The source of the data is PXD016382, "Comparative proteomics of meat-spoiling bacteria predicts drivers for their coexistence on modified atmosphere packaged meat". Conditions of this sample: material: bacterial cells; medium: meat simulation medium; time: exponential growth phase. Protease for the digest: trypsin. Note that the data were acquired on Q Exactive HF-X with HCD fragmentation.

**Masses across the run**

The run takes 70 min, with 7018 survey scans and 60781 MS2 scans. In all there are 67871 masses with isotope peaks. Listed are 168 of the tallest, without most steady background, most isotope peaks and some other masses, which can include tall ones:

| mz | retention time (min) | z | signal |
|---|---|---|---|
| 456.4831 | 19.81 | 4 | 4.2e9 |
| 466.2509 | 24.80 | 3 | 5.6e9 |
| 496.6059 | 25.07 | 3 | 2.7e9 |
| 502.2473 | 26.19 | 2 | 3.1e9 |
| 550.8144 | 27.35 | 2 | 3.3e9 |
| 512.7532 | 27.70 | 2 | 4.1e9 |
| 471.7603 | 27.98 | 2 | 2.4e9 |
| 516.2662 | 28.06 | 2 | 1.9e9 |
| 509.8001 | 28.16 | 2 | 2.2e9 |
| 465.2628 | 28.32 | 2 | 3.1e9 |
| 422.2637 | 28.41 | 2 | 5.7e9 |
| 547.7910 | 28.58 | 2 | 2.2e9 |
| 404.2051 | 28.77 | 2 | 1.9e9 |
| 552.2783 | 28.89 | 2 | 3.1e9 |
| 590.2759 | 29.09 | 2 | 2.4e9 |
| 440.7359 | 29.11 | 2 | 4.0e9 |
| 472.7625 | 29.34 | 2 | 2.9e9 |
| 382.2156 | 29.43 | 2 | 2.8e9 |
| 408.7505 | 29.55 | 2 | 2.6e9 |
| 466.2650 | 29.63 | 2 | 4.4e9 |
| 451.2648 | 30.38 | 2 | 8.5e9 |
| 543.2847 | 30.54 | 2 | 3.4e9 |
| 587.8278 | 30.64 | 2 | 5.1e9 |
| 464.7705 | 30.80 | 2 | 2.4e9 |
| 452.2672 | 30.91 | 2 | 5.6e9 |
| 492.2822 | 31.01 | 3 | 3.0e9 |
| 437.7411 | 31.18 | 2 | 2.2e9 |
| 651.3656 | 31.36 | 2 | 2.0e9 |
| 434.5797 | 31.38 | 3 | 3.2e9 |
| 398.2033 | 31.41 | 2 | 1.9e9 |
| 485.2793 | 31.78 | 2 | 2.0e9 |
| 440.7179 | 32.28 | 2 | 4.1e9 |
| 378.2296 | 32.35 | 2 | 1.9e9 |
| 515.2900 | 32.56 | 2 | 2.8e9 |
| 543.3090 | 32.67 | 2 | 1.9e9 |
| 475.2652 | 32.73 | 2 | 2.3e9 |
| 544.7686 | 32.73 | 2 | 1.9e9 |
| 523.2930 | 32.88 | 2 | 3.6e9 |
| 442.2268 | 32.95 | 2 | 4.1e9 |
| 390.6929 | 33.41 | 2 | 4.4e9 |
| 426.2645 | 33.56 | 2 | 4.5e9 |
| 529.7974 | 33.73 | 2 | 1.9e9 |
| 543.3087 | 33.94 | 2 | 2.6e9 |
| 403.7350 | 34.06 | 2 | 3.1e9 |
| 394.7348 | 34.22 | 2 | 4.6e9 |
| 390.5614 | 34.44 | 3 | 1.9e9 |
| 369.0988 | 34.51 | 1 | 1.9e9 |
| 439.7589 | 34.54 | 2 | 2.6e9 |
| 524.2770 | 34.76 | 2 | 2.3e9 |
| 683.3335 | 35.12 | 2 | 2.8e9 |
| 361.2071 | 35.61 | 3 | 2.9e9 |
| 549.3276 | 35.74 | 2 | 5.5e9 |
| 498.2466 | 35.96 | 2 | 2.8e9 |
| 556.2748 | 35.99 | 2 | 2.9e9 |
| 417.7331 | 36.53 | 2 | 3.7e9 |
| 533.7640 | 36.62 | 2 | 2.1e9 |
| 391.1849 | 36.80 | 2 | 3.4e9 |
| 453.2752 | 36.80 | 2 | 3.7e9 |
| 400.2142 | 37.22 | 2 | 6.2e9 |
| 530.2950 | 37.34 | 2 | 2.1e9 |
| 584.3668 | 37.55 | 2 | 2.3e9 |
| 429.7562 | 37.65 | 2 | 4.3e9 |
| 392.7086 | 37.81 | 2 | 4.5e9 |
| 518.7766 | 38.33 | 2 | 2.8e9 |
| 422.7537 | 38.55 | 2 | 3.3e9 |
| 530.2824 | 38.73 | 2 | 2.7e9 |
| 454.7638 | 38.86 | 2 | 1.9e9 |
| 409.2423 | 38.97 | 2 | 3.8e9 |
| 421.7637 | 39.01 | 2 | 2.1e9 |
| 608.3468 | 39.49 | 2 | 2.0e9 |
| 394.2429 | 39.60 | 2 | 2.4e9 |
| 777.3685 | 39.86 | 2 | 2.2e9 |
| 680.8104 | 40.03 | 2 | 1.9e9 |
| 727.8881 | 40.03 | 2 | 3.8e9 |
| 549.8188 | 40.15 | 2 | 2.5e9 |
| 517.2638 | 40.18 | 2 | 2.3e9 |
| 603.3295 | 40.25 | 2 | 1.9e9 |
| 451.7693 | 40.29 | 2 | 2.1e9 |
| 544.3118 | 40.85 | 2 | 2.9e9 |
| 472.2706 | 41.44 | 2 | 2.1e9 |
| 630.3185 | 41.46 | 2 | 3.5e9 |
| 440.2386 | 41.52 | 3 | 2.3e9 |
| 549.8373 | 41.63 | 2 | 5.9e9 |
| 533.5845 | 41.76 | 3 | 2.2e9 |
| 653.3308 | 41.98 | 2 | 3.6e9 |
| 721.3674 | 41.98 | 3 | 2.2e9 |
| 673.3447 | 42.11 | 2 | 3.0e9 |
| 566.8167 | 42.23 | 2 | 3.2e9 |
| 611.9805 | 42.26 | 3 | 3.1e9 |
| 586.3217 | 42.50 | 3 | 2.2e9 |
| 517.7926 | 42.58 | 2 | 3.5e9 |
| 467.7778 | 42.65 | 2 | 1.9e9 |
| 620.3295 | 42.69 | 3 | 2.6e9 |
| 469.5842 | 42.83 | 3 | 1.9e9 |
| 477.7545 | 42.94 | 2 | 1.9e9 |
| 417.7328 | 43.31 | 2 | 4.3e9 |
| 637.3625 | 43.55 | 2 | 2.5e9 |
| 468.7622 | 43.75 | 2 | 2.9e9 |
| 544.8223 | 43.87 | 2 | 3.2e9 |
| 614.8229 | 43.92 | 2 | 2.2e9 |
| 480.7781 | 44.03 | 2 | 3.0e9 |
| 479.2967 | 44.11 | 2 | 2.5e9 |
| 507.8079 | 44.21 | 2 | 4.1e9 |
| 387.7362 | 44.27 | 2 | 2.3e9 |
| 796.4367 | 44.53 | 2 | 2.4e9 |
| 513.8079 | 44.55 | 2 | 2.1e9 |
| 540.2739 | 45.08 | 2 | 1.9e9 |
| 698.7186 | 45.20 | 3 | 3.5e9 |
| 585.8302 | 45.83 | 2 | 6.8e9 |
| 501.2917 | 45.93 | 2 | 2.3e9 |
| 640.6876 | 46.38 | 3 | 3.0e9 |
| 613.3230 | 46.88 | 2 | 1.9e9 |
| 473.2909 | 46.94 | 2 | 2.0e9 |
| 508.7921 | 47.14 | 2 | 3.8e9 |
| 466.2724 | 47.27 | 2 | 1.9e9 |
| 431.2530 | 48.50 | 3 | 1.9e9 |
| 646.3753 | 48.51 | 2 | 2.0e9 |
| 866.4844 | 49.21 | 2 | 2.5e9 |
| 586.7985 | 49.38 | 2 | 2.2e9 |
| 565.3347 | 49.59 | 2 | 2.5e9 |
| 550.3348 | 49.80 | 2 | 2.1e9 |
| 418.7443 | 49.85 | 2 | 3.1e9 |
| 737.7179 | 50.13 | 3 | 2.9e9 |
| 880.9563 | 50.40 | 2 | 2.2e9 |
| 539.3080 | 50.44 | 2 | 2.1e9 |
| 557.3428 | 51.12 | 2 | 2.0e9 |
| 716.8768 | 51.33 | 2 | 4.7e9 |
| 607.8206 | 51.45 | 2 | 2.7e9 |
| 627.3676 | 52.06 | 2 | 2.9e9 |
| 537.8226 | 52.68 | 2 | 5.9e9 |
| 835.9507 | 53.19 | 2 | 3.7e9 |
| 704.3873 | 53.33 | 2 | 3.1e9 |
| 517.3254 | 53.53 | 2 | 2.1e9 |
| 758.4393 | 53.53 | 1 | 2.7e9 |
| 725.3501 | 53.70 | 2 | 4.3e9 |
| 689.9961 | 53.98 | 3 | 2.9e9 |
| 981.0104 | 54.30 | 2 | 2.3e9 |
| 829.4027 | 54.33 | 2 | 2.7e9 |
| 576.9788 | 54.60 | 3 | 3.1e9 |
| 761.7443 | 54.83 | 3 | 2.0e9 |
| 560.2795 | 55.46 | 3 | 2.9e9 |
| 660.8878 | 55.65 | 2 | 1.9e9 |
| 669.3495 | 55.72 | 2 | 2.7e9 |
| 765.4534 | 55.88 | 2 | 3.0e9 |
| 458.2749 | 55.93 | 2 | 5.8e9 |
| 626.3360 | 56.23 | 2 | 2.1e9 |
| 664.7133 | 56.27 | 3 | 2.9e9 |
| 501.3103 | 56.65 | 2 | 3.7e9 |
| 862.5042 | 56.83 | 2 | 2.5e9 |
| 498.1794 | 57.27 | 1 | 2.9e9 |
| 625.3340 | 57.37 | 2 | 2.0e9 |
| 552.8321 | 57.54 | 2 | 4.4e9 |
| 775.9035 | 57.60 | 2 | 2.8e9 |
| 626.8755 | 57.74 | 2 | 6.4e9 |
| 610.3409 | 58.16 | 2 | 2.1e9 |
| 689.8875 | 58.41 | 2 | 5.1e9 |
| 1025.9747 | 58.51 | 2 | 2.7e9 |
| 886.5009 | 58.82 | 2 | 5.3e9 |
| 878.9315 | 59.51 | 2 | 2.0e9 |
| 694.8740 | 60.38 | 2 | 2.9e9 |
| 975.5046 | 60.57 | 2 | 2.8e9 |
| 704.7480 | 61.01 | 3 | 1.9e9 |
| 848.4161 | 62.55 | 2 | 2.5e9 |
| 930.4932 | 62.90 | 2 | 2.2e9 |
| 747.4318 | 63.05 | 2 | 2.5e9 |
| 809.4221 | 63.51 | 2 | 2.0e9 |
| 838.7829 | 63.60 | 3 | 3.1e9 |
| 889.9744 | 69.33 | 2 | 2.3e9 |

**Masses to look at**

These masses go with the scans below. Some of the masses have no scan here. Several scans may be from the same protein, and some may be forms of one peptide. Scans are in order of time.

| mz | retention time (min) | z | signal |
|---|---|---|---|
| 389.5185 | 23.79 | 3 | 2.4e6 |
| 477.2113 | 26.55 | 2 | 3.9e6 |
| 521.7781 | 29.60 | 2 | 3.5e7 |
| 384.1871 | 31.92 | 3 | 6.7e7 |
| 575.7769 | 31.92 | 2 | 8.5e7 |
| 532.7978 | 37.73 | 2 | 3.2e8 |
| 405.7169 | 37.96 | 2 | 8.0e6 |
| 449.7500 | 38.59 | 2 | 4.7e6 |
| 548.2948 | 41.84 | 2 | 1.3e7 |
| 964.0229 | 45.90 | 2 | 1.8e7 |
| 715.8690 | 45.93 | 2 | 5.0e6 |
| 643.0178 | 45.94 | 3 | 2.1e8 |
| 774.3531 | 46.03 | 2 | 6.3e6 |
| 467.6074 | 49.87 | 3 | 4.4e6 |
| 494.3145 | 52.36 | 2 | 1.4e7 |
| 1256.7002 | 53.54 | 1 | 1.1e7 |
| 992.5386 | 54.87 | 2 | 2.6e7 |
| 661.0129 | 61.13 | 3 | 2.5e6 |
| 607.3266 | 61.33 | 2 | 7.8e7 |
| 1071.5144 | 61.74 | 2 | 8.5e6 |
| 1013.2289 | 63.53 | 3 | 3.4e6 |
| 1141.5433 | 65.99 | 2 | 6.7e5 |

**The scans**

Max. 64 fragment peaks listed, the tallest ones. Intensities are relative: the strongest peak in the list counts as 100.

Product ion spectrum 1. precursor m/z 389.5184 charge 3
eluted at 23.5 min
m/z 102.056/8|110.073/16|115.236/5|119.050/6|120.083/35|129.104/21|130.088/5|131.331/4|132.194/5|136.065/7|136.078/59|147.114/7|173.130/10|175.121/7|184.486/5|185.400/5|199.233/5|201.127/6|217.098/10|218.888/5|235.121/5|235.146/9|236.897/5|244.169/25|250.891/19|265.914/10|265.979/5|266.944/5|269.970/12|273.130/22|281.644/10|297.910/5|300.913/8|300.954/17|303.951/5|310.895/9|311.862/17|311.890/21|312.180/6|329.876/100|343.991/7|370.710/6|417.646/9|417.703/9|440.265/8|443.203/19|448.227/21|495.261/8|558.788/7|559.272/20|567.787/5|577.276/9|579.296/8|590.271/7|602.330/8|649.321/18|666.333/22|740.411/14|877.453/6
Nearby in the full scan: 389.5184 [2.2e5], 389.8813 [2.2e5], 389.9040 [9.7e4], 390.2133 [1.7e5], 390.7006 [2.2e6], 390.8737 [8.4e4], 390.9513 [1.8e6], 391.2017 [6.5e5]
Best hit: GRDNFEGM(ox)PK (0.99)
Source protein: Cell shape-determining protein MreB (mreB, A0AB35G1H5)
Labelled peaks:
ion	m/z
imm. E	102.056
imm. F	120.083
y1-H2O	129.104
y1-NH3	130.088
y1	147.114
y2	244.169
b4	443.203
y4	448.227
y5	577.276
b5	590.271

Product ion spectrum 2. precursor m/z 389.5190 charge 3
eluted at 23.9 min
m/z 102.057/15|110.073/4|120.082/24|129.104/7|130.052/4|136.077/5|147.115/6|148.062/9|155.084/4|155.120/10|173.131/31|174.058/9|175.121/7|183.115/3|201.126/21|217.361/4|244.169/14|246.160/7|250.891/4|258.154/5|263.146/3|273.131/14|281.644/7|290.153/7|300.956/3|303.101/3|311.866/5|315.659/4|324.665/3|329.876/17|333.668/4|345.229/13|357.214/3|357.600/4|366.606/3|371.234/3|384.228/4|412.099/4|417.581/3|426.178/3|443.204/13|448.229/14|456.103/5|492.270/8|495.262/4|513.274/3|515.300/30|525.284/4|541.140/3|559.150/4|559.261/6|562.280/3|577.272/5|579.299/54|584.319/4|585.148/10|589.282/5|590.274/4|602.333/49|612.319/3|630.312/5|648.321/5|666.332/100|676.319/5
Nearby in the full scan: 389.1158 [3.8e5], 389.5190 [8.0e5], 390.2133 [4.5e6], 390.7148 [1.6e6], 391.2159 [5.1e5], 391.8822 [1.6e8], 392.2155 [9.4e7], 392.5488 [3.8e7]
The same precursor as scan 1 and at about the same time. Recurring here: that scan's b4, b5, y1, y2, y4 and y5.
Best hit: GRDNFEGM(ox)PK (0.90)
Source protein: Cell shape-determining protein MreB (mreB, A0AB35G1H5)
Labelled peaks:
ion	m/z
imm. E	102.057
imm. F	120.082
y1-H2O	129.104
y1	147.115
y2	244.169
y4-CH4SO	384.228
b4-NH3	426.178
b4	443.204
y4	448.229
y5-CH4SO	513.274
y5-H2O	559.261
a5	562.280
y5	577.272
b5	590.274
Looks chimeric with: ISSM(ox)VAR, charge 2, m/z 390.21; its peaks: y1 175.121, b2 201.126, y2 246.160, y3 345.229, y4 492.270, y5 579.299, y6 666.332

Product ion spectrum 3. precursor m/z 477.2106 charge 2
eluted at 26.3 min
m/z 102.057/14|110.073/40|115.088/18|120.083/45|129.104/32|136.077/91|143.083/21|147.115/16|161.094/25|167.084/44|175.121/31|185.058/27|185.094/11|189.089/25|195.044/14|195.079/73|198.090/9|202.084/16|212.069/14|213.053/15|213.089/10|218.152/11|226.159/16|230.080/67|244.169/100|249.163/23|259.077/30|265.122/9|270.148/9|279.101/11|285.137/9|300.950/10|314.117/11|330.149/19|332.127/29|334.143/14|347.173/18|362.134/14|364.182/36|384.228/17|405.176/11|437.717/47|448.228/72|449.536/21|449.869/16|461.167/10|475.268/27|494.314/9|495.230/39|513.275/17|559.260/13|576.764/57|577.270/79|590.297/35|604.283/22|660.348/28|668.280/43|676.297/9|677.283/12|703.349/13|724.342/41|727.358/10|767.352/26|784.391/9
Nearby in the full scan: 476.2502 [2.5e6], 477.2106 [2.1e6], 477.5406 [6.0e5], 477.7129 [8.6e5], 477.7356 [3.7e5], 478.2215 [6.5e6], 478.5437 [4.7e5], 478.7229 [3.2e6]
Compared with scan 1, this peptide measures about 213.13 Da lighter. Shared peaks include that scan's y1, y2, y4 and y5. Shifted by that mass: that scan's b4 to 230.080 (b2 here).
Best hit: DNFEGM(ox)PK (0.99)
Source protein: Cell shape-determining protein MreB (mreB, A0AB35G1H5)
Labelled peaks:
ion	m/z
imm. E	102.057
imm. F	120.083
y1-H2O	129.104
y1	147.115
a2	202.084
b2-H2O	212.069
b2-NH3	213.053
y2-H2O	226.159
b2	230.080
y2	244.169
int FEG	334.143
y4-CH4SO	384.228
y4	448.228
y5-CH4SO	513.275
y5-H2O	559.260
y5	577.270
y6	724.342
Looks chimeric with: EM(ox)YDFHDKGDR, charge 3, m/z 476.87; its peaks: y1 175.121, y3 347.173, y4 475.268, y5 590.297, y6 727.358

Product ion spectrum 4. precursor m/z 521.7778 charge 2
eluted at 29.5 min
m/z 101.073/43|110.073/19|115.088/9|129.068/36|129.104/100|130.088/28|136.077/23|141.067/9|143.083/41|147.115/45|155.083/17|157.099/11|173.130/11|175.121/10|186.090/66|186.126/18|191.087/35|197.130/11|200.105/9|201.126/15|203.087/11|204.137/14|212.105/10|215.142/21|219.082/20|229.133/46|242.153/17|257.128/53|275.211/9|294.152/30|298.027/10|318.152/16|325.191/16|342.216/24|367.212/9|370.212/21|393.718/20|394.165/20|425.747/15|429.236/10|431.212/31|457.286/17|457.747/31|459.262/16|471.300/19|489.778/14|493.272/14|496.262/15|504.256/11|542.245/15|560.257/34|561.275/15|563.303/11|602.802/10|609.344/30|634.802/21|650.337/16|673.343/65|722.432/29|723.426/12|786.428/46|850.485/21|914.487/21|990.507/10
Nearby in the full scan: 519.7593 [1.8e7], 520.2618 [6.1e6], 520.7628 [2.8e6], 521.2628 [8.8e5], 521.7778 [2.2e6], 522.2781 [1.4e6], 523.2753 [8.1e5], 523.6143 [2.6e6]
Best hit: GAGALLEHM(ox)K (0.99)
Source protein: Cell shape-determining protein MreB (mreB, A0AB35G1H5)
Labelled peaks:
ion	m/z
a2	101.073
imm. H	110.073
b2	129.068
y1-H2O	129.104
y1-NH3	130.088
y1	147.115
b3	186.090
int AGA	200.105
a4	229.133
int GAL	242.153
b4	257.128
y2	294.152
a5	342.216
y3-CH4SO	367.212
b5	370.212
y6^2	393.718
y8-CH4SO^2	425.747
y7^2	429.236
y3	431.212
y8^2	457.747
prec-CH4SO^2	489.778
y9^2	493.272
y4-H2O	542.245
y4	560.257
y5-CH4SO	609.344
y5	673.343
y6-CH4SO	722.432
y6	786.428
y8-CH4SO	850.485
y8	914.487

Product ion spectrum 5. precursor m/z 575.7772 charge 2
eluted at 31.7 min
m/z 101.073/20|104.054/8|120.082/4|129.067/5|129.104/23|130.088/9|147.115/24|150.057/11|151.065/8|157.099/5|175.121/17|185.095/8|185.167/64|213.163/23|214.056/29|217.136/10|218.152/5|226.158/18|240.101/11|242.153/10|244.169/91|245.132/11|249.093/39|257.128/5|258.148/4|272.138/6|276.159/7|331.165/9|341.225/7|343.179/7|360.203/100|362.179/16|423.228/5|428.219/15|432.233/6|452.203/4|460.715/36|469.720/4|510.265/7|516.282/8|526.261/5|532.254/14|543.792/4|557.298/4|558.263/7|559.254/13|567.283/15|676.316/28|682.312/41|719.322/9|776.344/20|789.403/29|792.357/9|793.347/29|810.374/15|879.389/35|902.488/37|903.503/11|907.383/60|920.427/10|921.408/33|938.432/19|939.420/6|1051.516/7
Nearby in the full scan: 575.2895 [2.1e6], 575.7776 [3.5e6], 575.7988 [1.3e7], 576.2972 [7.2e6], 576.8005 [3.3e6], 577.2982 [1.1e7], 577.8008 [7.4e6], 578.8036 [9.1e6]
Compared with scan 1, the neutral mass is about 15.99 Da lighter. Shared peaks include scan 1's y1 and y2. Moved by the same mass: that scan's y4 to 432.233.
Best hit: GRDNFEGMPK (0.90)
Source protein: Cell shape-determining protein MreB (mreB, A0AB35G1H5)
Labelled peaks:
ion	m/z
imm. M	104.054
imm. F	120.082
y1-H2O	129.104
y1-NH3	130.088
y1	147.115
y2-H2O	226.158
y2	244.169
y5-H2O^2	272.138
y4	432.233
b6	719.322
b7	776.344
a8	879.389
b8	907.383

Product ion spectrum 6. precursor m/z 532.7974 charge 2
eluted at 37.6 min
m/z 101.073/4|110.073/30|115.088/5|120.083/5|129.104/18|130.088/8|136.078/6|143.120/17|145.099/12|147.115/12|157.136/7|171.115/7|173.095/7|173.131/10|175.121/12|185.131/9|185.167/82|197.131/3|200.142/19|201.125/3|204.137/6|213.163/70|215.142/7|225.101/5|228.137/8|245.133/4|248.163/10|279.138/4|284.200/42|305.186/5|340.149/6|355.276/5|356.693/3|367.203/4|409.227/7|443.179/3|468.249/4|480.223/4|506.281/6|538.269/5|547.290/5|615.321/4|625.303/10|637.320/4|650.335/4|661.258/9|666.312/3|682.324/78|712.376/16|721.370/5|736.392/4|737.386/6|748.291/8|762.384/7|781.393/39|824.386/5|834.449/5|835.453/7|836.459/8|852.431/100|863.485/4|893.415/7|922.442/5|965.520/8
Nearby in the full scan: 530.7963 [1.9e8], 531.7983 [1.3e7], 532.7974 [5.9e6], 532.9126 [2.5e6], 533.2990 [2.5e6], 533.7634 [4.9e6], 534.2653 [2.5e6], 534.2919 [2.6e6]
Best hit: VLAVGSEAYR (0.99)
Source protein: Cell shape-determining protein MreB (mreB, A0AB35G1H5)
Labelled peaks:
ion	m/z
imm. Y	136.078
int AV-CO	143.120
int LA-CO	157.136
int AV	171.115
y1	175.121
int LA	185.131
a2	185.167
b2	213.163
int AVG	228.137
b3	284.200
y3	409.227
y4	538.269
y5	625.303
y6	682.324
y7	781.393
y8	852.431
y9	965.520

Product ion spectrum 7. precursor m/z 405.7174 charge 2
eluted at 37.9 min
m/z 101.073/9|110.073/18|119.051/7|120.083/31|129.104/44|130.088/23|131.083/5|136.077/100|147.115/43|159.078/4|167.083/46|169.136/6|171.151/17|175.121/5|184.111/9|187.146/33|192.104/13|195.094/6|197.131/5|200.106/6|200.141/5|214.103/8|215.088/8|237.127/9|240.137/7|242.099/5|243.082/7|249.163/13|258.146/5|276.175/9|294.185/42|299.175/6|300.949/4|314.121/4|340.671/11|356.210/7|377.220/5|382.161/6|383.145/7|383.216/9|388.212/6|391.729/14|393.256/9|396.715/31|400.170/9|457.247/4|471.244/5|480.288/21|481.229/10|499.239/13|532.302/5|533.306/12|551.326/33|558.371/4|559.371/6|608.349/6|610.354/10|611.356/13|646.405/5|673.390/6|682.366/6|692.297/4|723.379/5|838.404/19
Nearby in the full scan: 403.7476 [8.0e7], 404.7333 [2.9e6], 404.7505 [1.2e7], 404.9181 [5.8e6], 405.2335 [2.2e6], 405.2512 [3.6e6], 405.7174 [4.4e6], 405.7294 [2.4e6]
Best hit: QMASVFK (0.99)
Source protein: Cyclase family protein (KII88_04220, A0AB35FZK3)
Labelled peaks:
ion	m/z
a1	101.073
imm. F	120.083
y1-H2O	129.104
y1-NH3	130.088
y1	147.115
int ASV-H2O	240.137
b2-H2O	242.099
b2-NH3	243.082
int ASV	258.146
y2-H2O	276.175
y2	294.185
b3-NH3	314.121
y3	393.256
prec-H2O^2	396.715
b4-H2O	400.170
y4	480.288
b5-H2O	499.239
y5	551.326
y6	682.366

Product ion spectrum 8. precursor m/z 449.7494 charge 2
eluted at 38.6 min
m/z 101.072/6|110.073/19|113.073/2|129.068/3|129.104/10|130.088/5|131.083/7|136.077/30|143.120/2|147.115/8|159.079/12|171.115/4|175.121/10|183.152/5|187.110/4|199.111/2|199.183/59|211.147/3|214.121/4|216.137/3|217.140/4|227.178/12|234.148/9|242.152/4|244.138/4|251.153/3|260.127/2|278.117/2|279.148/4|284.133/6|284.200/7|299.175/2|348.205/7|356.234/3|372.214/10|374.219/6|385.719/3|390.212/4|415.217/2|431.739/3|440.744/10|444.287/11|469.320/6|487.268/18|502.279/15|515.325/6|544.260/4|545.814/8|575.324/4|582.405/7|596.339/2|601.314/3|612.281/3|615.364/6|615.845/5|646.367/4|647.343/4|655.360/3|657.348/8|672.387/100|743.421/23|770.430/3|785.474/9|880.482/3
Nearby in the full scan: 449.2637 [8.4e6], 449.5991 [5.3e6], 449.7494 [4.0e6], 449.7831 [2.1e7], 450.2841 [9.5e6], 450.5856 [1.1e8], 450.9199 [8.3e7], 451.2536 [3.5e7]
Relative to scan 4, this peptide measures about 144.06 Da lighter. Shared peaks include scan 4's b2 and y1. Shifted by that mass, divided by the ion's charge: that scan's y8 to 770.430 (y6 here), y8^2 to 385.719 (y6^2 here).
Best hit: GALLEHMK (0.75)
Source protein: Cell shape-determining protein MreB (mreB, A0AB35G1H5), if the peptide is right
Labelled peaks:
ion	m/z
a2	101.072
imm. H	110.073
b2	129.068
y1-H2O	129.104
y1-NH3	130.088
y1	147.115
b3	242.152
y6^2	385.719
y3	415.217
prec-H2O^2	440.744
y4	544.260
y5	657.348
y6	770.430

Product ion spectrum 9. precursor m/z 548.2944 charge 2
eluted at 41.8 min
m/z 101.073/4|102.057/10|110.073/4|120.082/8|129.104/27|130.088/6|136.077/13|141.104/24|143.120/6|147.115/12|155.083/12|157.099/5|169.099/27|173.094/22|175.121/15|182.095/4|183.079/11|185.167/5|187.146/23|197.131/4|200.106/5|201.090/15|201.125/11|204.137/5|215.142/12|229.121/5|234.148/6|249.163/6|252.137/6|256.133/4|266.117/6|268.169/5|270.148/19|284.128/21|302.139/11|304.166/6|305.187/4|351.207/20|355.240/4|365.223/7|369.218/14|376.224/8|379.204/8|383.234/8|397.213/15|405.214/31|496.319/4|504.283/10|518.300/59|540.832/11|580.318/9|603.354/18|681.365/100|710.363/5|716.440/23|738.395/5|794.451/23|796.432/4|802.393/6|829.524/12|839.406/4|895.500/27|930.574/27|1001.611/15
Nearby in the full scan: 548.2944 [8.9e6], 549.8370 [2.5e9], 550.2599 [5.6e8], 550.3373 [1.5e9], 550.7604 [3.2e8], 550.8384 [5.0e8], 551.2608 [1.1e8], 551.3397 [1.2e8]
Best hit: EATLYLTER (0.99)
Source protein: Cyclase family protein (KII88_04220, A0AB35FZK3)
Labelled peaks:
ion	m/z
a1	102.057
imm. Y	136.077
a2	173.094
y1	175.121
b2-H2O	183.079
int TL-CO	187.146
int TL-H2O	197.131
b2	201.090
int TL	215.142
b3-H2O	284.128
b3	302.139
y2	304.166
b4-H2O	397.213
y3	405.214
y4	518.300
y5	681.365
y6	794.451
y7	895.500

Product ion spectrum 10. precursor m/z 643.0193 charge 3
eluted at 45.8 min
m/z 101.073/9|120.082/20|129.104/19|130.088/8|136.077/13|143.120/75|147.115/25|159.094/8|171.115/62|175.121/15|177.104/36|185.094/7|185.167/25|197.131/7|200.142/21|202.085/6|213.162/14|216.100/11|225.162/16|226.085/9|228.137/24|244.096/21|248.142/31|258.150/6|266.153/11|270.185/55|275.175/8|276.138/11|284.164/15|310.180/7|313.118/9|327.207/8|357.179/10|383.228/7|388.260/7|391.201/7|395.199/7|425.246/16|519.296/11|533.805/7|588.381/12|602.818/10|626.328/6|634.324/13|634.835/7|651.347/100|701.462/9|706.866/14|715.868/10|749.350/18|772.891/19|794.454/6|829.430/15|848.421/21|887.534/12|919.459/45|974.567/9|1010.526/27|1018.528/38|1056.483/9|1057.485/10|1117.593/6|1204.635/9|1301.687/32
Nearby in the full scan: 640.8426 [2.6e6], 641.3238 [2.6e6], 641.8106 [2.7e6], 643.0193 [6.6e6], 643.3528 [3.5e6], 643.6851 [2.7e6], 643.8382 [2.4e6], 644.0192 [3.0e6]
Best hit: GIVLNEPSVVAVDDKTDR (0.99)
Source protein: Cell shape-determining protein MreB (mreB, A0AB35G1H5)
Labelled peaks:
ion	m/z
a2	143.120
b2	171.115
y1	175.121
int PS	185.094
int IV-CO	185.167
int LN-CO	200.142
int IV	213.162
int NE-CO	216.100
int NE-H2O	226.085
int LN	228.137
int NE	244.096
int PSV-H2O	266.153
b3	270.185
int PSV	284.164
int VLN	327.207
int LNE	357.179
y3	391.201
y4	519.296
y11^2	602.818
y5	634.324
y12^2	651.347
y13-H2O^2	706.866
y13^2	715.868
y6	749.350
y14^2	772.891
y15^2	829.430
y7	848.421
y8	919.459
y9	1018.528
y10	1117.593
y11	1204.635
y12	1301.687

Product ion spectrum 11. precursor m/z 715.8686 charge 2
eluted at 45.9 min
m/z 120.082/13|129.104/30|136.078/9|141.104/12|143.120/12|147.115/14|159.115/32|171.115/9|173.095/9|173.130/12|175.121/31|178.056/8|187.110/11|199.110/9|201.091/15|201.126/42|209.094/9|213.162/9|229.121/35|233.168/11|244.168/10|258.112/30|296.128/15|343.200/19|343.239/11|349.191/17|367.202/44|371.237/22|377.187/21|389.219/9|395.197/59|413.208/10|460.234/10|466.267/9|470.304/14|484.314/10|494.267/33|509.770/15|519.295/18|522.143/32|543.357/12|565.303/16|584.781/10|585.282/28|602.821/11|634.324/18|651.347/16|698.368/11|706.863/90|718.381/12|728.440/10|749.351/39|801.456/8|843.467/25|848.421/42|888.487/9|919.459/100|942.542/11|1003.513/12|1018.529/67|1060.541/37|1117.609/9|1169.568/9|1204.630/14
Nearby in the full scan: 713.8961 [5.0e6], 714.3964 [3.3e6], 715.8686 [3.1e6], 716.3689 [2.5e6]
Relative to scan 10, this peptide measures about 496.31 Da lighter. The two peak together, so the shorter may have broken off the longer in the ion source. Shared peaks include scan 10's y6, y7, y8, y9, y10, y11, y11^2 and y12^2.
Best hit: EPSVVAVDDKTDR (0.99)
Source protein: Cell shape-determining protein MreB (mreB, A0AB35G1H5)
Labelled peaks:
ion	m/z
int VA-CO	143.120
int SV-CO	159.115
int VA	171.115
y1	175.121
int SV	187.110
a2	199.110
b2-H2O	209.094
b3-H2O	296.128
b4-H2O	395.197
b4	413.208
y8^2	460.234
b5-H2O	494.267
y9^2	509.770
y4	519.295
b6-H2O	565.303
y11^2	602.821
y5	634.324
y12^2	651.347
prec-H2O^2	706.863
y6	749.351
y7	848.421
y8	919.459
y9	1018.529
y10	1117.609
y11	1204.630

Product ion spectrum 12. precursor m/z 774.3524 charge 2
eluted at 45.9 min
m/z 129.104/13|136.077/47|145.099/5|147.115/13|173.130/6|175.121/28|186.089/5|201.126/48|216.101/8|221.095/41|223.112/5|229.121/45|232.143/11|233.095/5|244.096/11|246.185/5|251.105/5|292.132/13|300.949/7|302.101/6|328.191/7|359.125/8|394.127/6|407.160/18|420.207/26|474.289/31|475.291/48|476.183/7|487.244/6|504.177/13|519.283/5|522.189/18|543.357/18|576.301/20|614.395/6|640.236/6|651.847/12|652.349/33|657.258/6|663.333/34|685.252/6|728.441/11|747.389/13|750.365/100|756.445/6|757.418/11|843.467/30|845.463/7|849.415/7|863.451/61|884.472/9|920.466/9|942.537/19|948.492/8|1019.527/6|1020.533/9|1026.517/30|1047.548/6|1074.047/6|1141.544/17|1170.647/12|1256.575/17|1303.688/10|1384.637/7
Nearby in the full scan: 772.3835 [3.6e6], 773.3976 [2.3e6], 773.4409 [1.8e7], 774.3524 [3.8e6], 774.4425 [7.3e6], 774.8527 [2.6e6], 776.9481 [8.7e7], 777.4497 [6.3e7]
Best hit: YGADDYLSSGVGMGR (0.99)
Source protein: Cyclase family protein (KII88_04220, A0AB35FZK3)
Labelled peaks:
ion	m/z
imm. Y	136.077
int LS-CO	173.130
y1	175.121
int LS	201.126
b2	221.095
y2	232.143
int GAD	244.096
b3	292.132
int ADD	302.101
int GADD	359.125
int DDY	394.127
b4	407.160
y4	420.207
b5-H2O	504.177
b5	522.189
y6	576.301
a6	657.258
y7	663.333
b6	685.252
y8	750.365
y9	863.451
y10	1026.517
y11	1141.544
y12	1256.575
y14	1384.637

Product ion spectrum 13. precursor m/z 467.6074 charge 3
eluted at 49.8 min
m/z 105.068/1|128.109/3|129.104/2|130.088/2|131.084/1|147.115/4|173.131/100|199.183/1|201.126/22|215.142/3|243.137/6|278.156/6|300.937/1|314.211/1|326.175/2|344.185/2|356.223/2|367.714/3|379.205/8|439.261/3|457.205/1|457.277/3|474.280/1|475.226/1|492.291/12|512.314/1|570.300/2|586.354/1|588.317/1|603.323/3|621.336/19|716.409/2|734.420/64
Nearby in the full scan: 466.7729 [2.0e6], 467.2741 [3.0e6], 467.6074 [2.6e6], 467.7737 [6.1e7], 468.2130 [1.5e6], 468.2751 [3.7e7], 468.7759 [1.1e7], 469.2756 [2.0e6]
Best hit: ASAGWVRPMAILK as its M+1 isotope (0.45) or TIEINIIEKNGR as its M+1 isotope (0.20)
Source protein: Cyclase family protein (KII88_04220, A0AB35FZK3), if the peptide is right
Labelled peaks (best match):
ion	m/z
y1-H2O	129.104
y1-NH3	130.088
a2	131.084
y1	147.115

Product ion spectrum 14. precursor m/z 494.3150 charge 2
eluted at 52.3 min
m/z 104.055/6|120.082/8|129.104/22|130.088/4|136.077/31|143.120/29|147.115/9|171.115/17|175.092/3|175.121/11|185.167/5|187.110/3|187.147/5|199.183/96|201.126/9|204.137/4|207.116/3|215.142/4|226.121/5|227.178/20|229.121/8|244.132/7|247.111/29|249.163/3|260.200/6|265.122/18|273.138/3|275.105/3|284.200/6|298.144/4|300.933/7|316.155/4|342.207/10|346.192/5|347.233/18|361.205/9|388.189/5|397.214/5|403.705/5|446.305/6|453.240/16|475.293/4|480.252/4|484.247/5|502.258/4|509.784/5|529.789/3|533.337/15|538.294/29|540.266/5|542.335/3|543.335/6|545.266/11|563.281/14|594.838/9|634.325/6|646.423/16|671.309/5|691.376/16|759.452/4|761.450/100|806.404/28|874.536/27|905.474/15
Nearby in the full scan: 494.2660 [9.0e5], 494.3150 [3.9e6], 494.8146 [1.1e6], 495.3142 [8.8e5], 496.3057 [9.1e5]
Best hit: IIDLSVSLK (0.99)
Source protein: Cyclase family protein (KII88_04220, A0AB35FZK3)
Labelled peaks:
ion	m/z
y1-H2O	129.104
y1-NH3	130.088
y1	147.115
int SV	187.110
a2	199.183
int LS	201.126
y4-NH3^2	215.142
b2	227.178
int ID	229.121
y2	260.200
int DLS-H2O	298.144
int DLS	316.155
b3	342.207
y3	347.233
y4	446.305
y5	533.337
y6	646.423
y7	761.450
y8	874.536

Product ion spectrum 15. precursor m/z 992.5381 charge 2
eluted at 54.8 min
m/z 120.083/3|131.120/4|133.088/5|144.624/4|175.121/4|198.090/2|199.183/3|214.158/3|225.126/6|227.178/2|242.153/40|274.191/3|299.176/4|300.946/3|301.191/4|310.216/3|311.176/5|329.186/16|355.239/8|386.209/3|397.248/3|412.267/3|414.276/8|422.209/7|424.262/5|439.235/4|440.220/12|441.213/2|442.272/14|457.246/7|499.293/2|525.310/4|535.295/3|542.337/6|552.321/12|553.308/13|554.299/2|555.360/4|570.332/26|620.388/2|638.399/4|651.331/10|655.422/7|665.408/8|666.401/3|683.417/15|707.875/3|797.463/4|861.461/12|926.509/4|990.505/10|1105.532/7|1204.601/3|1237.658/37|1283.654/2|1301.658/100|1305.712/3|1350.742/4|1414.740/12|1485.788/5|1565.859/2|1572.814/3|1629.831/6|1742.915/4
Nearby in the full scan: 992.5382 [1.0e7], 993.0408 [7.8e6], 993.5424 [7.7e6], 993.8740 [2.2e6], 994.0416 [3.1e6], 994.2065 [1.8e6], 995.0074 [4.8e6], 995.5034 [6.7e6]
Best hit: IQIGSALPVDEPLTM(ox)EVR (0.99)
Source protein: Cell shape-determining protein MreB (mreB, A0AB35G1H5)
Labelled peaks:
ion	m/z
y1	175.121
a2	214.158
b2-NH3	225.126
b2	242.153
y2	274.191
int QIG	299.176
int LPV	310.216
int IGSA	329.186
b3	355.239
y3-NH3	386.209
b5	499.293
a6	542.337
b6-H2O	552.321
b6-NH3	553.308
b6	570.332
y11^2	651.331
a7	655.422
b7-H2O	665.408
b7	683.417
y12^2	707.875
y7-CH4SO	797.463
y7	861.461
y8-CH4SO	926.509
y8	990.505
y9	1105.532
y10	1204.601
y11-CH4SO	1237.658
y11-H2O	1283.654
y11	1301.658
y12-CH4SO	1350.742
y12	1414.740
y13	1485.788
y14	1572.814
y15	1629.831
y16	1742.915

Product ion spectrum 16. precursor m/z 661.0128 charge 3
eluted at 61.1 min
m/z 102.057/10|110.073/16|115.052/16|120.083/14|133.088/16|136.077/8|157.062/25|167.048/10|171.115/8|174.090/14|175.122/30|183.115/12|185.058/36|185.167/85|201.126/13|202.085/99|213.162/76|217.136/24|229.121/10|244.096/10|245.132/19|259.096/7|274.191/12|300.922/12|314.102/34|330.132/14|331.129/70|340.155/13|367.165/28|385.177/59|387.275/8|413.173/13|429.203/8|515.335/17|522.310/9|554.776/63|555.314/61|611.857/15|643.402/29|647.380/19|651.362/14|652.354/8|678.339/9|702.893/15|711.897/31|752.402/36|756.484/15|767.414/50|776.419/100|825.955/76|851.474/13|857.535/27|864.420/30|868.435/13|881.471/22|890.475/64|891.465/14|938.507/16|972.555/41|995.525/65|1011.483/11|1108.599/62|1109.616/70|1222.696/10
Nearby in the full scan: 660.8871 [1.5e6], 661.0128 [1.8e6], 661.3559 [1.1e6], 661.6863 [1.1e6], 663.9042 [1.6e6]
Best hit: SNEVEEALHDTLQQIVR (0.99)
Source protein: Cell shape-determining protein MreB (mreB, A0AB35G1H5)
Labelled peaks:
ion	m/z
imm. E	102.057
imm. H	110.073
a2	174.090
y1	175.122
b2-NH3	185.058
int IV-CO	185.167
int EV-CO	201.126
b2	202.085
int IV	213.162
int EV	229.121
int NE	244.096
int EE	259.096
y2	274.191
b3-NH3	314.102
int EEA	330.132
b3	331.129
y3	387.275
b4-NH3	413.173
int VEEA	429.203
y4	515.335
y9^2	555.314
y10^2	611.857
y5	643.402
y11^2	647.380
y12-H2O^2	702.893
y12^2	711.897
y6	756.484
y13-H2O^2	767.414
y13^2	776.419
y14^2	825.955
y7	857.535
y15-H2O^2	881.471
y15^2	890.475
y16-H2O^2	938.507
y8	972.555
y9	1109.616
y10	1222.696

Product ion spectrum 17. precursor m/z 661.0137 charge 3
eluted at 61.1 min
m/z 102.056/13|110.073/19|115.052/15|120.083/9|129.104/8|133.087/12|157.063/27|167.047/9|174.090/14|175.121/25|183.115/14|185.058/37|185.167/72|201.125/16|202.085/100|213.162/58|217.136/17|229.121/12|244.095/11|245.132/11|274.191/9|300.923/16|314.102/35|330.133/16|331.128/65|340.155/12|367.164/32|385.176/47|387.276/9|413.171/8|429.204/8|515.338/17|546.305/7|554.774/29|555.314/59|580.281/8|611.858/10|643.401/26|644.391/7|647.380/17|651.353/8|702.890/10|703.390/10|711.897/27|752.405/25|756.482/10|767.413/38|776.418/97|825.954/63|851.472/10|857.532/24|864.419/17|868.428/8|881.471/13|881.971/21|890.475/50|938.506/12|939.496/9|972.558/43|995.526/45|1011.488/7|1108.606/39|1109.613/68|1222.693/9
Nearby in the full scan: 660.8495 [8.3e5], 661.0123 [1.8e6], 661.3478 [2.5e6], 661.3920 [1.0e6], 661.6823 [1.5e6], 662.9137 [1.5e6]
The same precursor as scan 16 and at about the same time. Recurring here: scan 16's y9^2, y10, y10^2, y11^2, y12^2, y13^2, y14^2 and y15^2.
Best hit: SNEVEEALHDTLQQIVR (0.99)
Source protein: Cell shape-determining protein MreB (mreB, A0AB35G1H5)
Labelled peaks:
ion	m/z
imm. E	102.056
imm. H	110.073
a2	174.090
y1	175.121
b2-NH3	185.058
int IV-CO	185.167
int EV-CO	201.125
b2	202.085
int IV	213.162
int EV	229.121
int NE	244.095
y2	274.191
b3-NH3	314.102
int EEA	330.133
b3	331.128
y3	387.276
b4-NH3	413.171
int VEEA	429.204
y4	515.338
y9-H2O^2	546.305
y9^2	555.314
y10^2	611.858
y5	643.401
y11^2	647.380
y12-H2O^2	702.890
y12-NH3^2	703.390
y12^2	711.897
y6	756.482
y13-H2O^2	767.413
y13^2	776.418
y14^2	825.954
y7	857.532
y15-H2O^2	881.471
y15-NH3^2	881.971
y15^2	890.475
y8	972.558
y9	1109.613
y10	1222.693

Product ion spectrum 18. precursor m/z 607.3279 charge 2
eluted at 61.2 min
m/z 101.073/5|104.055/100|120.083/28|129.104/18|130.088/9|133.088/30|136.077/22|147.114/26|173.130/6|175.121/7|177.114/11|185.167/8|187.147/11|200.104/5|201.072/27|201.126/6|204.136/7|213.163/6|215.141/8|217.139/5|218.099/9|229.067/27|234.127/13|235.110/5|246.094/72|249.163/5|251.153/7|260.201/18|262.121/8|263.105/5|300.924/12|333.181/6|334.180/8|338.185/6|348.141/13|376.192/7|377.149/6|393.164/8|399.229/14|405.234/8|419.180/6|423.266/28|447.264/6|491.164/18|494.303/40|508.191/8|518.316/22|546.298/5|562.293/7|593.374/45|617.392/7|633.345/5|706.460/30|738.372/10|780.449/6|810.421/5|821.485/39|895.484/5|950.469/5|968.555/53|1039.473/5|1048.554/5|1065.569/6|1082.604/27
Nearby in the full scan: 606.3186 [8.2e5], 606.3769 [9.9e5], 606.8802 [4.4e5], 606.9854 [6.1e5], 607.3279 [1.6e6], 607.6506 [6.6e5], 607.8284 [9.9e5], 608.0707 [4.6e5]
Best hit: MNFDIVAYLK (0.99)
Source protein: Cell shape-determining protein MreB (mreB, A0AB35G1H5)
Labelled peaks:
ion	m/z
imm. M	104.055
imm. F	120.083
y1-H2O	129.104
y1-NH3	130.088
imm. Y	136.077
y1	147.114
int IV-CO	185.167
int IV	213.163
a2	218.099
b2-NH3	229.067
int NF-CO	234.127
int AY	235.110
b2	246.094
y2	260.201
int NF	262.121
int FD	263.105
int VAY	334.180
int FDI	376.192
int NFD	377.149
b3	393.164
int DIVA	399.229
y3	423.266
int IVAY	447.264
b4-NH3	491.164
y4	494.303
b4	508.191
y5	593.374
y6	706.460
y7	821.485
y8	968.555
y9-NH3	1065.569
y9	1082.604

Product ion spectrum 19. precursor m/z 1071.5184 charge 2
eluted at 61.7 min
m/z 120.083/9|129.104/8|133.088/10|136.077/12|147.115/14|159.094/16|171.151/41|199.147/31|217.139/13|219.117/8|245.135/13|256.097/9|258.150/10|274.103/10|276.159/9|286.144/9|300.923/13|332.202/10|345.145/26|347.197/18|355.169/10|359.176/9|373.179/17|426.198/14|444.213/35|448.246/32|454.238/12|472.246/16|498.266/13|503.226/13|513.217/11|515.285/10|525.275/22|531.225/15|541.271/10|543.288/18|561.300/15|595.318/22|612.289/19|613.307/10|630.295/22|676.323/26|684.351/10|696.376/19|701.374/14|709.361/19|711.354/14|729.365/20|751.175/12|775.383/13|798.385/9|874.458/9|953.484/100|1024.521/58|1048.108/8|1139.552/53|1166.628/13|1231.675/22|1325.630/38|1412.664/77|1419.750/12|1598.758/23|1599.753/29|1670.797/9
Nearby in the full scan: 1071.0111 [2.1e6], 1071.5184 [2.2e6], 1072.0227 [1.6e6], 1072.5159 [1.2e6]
Best hit: VVGTDAWSWDAPFNFTAEK as its M+1 isotope (0.99)
Source protein: Cyclase family protein (KII88_04220, A0AB35FZK3)
Labelled peaks:
ion	m/z
imm. F	120.083
y1-H2O	129.104
y1	147.115
imm. W	159.094
a2	171.151
b2	199.147
y2-H2O	258.150
y2	276.159
int GTDA	345.145
y3	347.197
int PFN	359.176
int VGTD	373.179
y4	448.246
b5-H2O	454.238
b5	472.246
a6	515.285
b6-H2O	525.275
b6	543.288
y5	595.318
a7	701.374
y6	709.361
b7-H2O	711.354
b7	729.365
b8-H2O	798.385
y8	953.484
y9	1024.521
y10	1139.552
y11	1325.630
y12	1412.664
y13	1598.758
y13 13C	1599.753

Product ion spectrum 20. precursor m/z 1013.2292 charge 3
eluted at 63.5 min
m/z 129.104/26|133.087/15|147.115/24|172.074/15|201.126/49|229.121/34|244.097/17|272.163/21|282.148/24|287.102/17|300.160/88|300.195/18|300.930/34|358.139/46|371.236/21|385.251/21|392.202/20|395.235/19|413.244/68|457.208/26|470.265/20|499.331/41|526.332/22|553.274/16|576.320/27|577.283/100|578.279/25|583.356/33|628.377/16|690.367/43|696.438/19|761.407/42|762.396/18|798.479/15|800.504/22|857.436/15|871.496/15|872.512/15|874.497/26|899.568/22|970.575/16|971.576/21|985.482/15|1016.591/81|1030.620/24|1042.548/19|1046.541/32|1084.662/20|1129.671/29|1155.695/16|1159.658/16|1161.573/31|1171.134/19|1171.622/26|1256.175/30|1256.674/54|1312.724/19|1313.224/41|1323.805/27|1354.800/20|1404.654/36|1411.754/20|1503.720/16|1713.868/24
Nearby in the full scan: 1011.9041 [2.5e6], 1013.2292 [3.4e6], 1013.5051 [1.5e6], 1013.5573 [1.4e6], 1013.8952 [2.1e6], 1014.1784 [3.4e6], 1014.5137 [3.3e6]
Best hit: no peptide assigned

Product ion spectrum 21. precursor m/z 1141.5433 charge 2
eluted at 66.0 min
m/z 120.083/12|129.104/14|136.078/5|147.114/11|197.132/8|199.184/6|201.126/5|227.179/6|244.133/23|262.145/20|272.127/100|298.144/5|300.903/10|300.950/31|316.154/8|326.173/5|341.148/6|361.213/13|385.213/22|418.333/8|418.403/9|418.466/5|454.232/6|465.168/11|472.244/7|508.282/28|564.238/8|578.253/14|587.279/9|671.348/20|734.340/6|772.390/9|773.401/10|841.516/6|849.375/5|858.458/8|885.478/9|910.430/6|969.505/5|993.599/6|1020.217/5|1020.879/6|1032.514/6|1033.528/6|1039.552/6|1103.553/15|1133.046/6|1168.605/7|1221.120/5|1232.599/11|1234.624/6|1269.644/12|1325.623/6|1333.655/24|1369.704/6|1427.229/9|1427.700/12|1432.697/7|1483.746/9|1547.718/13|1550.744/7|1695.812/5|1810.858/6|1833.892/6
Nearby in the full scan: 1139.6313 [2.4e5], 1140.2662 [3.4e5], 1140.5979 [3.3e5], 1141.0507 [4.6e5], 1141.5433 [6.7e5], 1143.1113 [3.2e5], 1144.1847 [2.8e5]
Best hit: DGVISDFDVTEAM(ox)LTYFVDK as its M+1 isotope (0.99)
Source protein: Cell shape-determining protein MreB (mreB, A0AB35G1H5)
Labelled peaks:
ion	m/z
imm. F	120.083
y1-H2O	129.104
imm. Y	136.078
y1	147.114
int IS	201.126
a3	244.133
y2	262.145
b3	272.127
int ISD-H2O	298.144
int ISD	316.154
y3	361.213
b4	385.213
b5-H2O	454.232
int SDFD	465.168
b5	472.244
y4	508.282
b6	587.279
y5	671.348
b7	734.340
y6	772.390
b8	849.375
y7	885.478
y8	1032.514
y9-CH4SO	1039.552
y9	1103.553
y10-CH4SO	1168.605
y10	1232.599
y11-CH4SO	1269.644
y11	1333.655
y12	1432.697
y13-CH4SO	1483.746

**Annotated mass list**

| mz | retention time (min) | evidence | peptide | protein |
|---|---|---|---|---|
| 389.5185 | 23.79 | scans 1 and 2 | GRDNFEGM(ox)PK | mreB |
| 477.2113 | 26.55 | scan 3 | DNFEGM(ox)PK | mreB |
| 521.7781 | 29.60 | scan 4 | GAGALLEHM(ox)K | mreB |
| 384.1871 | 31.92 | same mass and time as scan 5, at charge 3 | GRDNFEGMPK | mreB |
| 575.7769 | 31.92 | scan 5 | GRDNFEGMPK | mreB |
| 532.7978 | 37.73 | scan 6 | VLAVGSEAYR | mreB |
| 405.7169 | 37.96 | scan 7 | QMASVFK | Cyclase family protein (A0AB35FZK3) |
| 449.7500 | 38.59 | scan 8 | GALLEHMK (uncertain) | mreB, if the peptide is right |
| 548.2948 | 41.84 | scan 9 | EATLYLTER | Cyclase family protein (A0AB35FZK3) |
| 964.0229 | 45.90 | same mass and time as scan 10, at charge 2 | GIVLNEPSVVAVDDKTDR | mreB |
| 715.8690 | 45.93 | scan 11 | EPSVVAVDDKTDR | mreB |
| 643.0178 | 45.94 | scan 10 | GIVLNEPSVVAVDDKTDR | mreB |
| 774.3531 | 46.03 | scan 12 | YGADDYLSSGVGMGR | Cyclase family protein (A0AB35FZK3) |
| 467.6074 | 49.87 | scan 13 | ASAGWVRPMAILK as its M+1 isotope (only a guess) | Cyclase family protein (A0AB35FZK3), if the peptide is right |
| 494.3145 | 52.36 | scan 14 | IIDLSVSLK | Cyclase family protein (A0AB35FZK3) |
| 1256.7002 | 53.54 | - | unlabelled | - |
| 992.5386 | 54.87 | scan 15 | IQIGSALPVDEPLTM(ox)EVR | mreB |
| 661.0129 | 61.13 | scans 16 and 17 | SNEVEEALHDTLQQIVR | mreB |
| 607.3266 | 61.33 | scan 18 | MNFDIVAYLK | mreB |
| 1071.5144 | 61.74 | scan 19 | VVGTDAWSWDAPFNFTAEK as its M+1 isotope | Cyclase family protein (A0AB35FZK3) |
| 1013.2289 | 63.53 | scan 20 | unlabelled | - |
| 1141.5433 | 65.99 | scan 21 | DGVISDFDVTEAM(ox)LTYFVDK as its M+1 isotope | mreB |

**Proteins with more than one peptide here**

- Scans 1, 2, 3, 4, 5, 6, 10, 11, 15, 16, 17, 18 and 21: 10 peptides of Cell shape-determining protein MreB (mreB, A0AB35G1H5). These scans cover residues 22-49, 66-85, 181-190, 207-234, 240-256 and 315-324 of its 330 residues. Scan 8 may belong here too.
- Scans 7, 9, 12, 14 and 19: 5 peptides of Cyclase family protein (KII88_04220, A0AB35FZK3). These scans cover residues 3-11, 36-42, 147-170 and 174-192 of its 255 residues. Scan 13 may belong here too.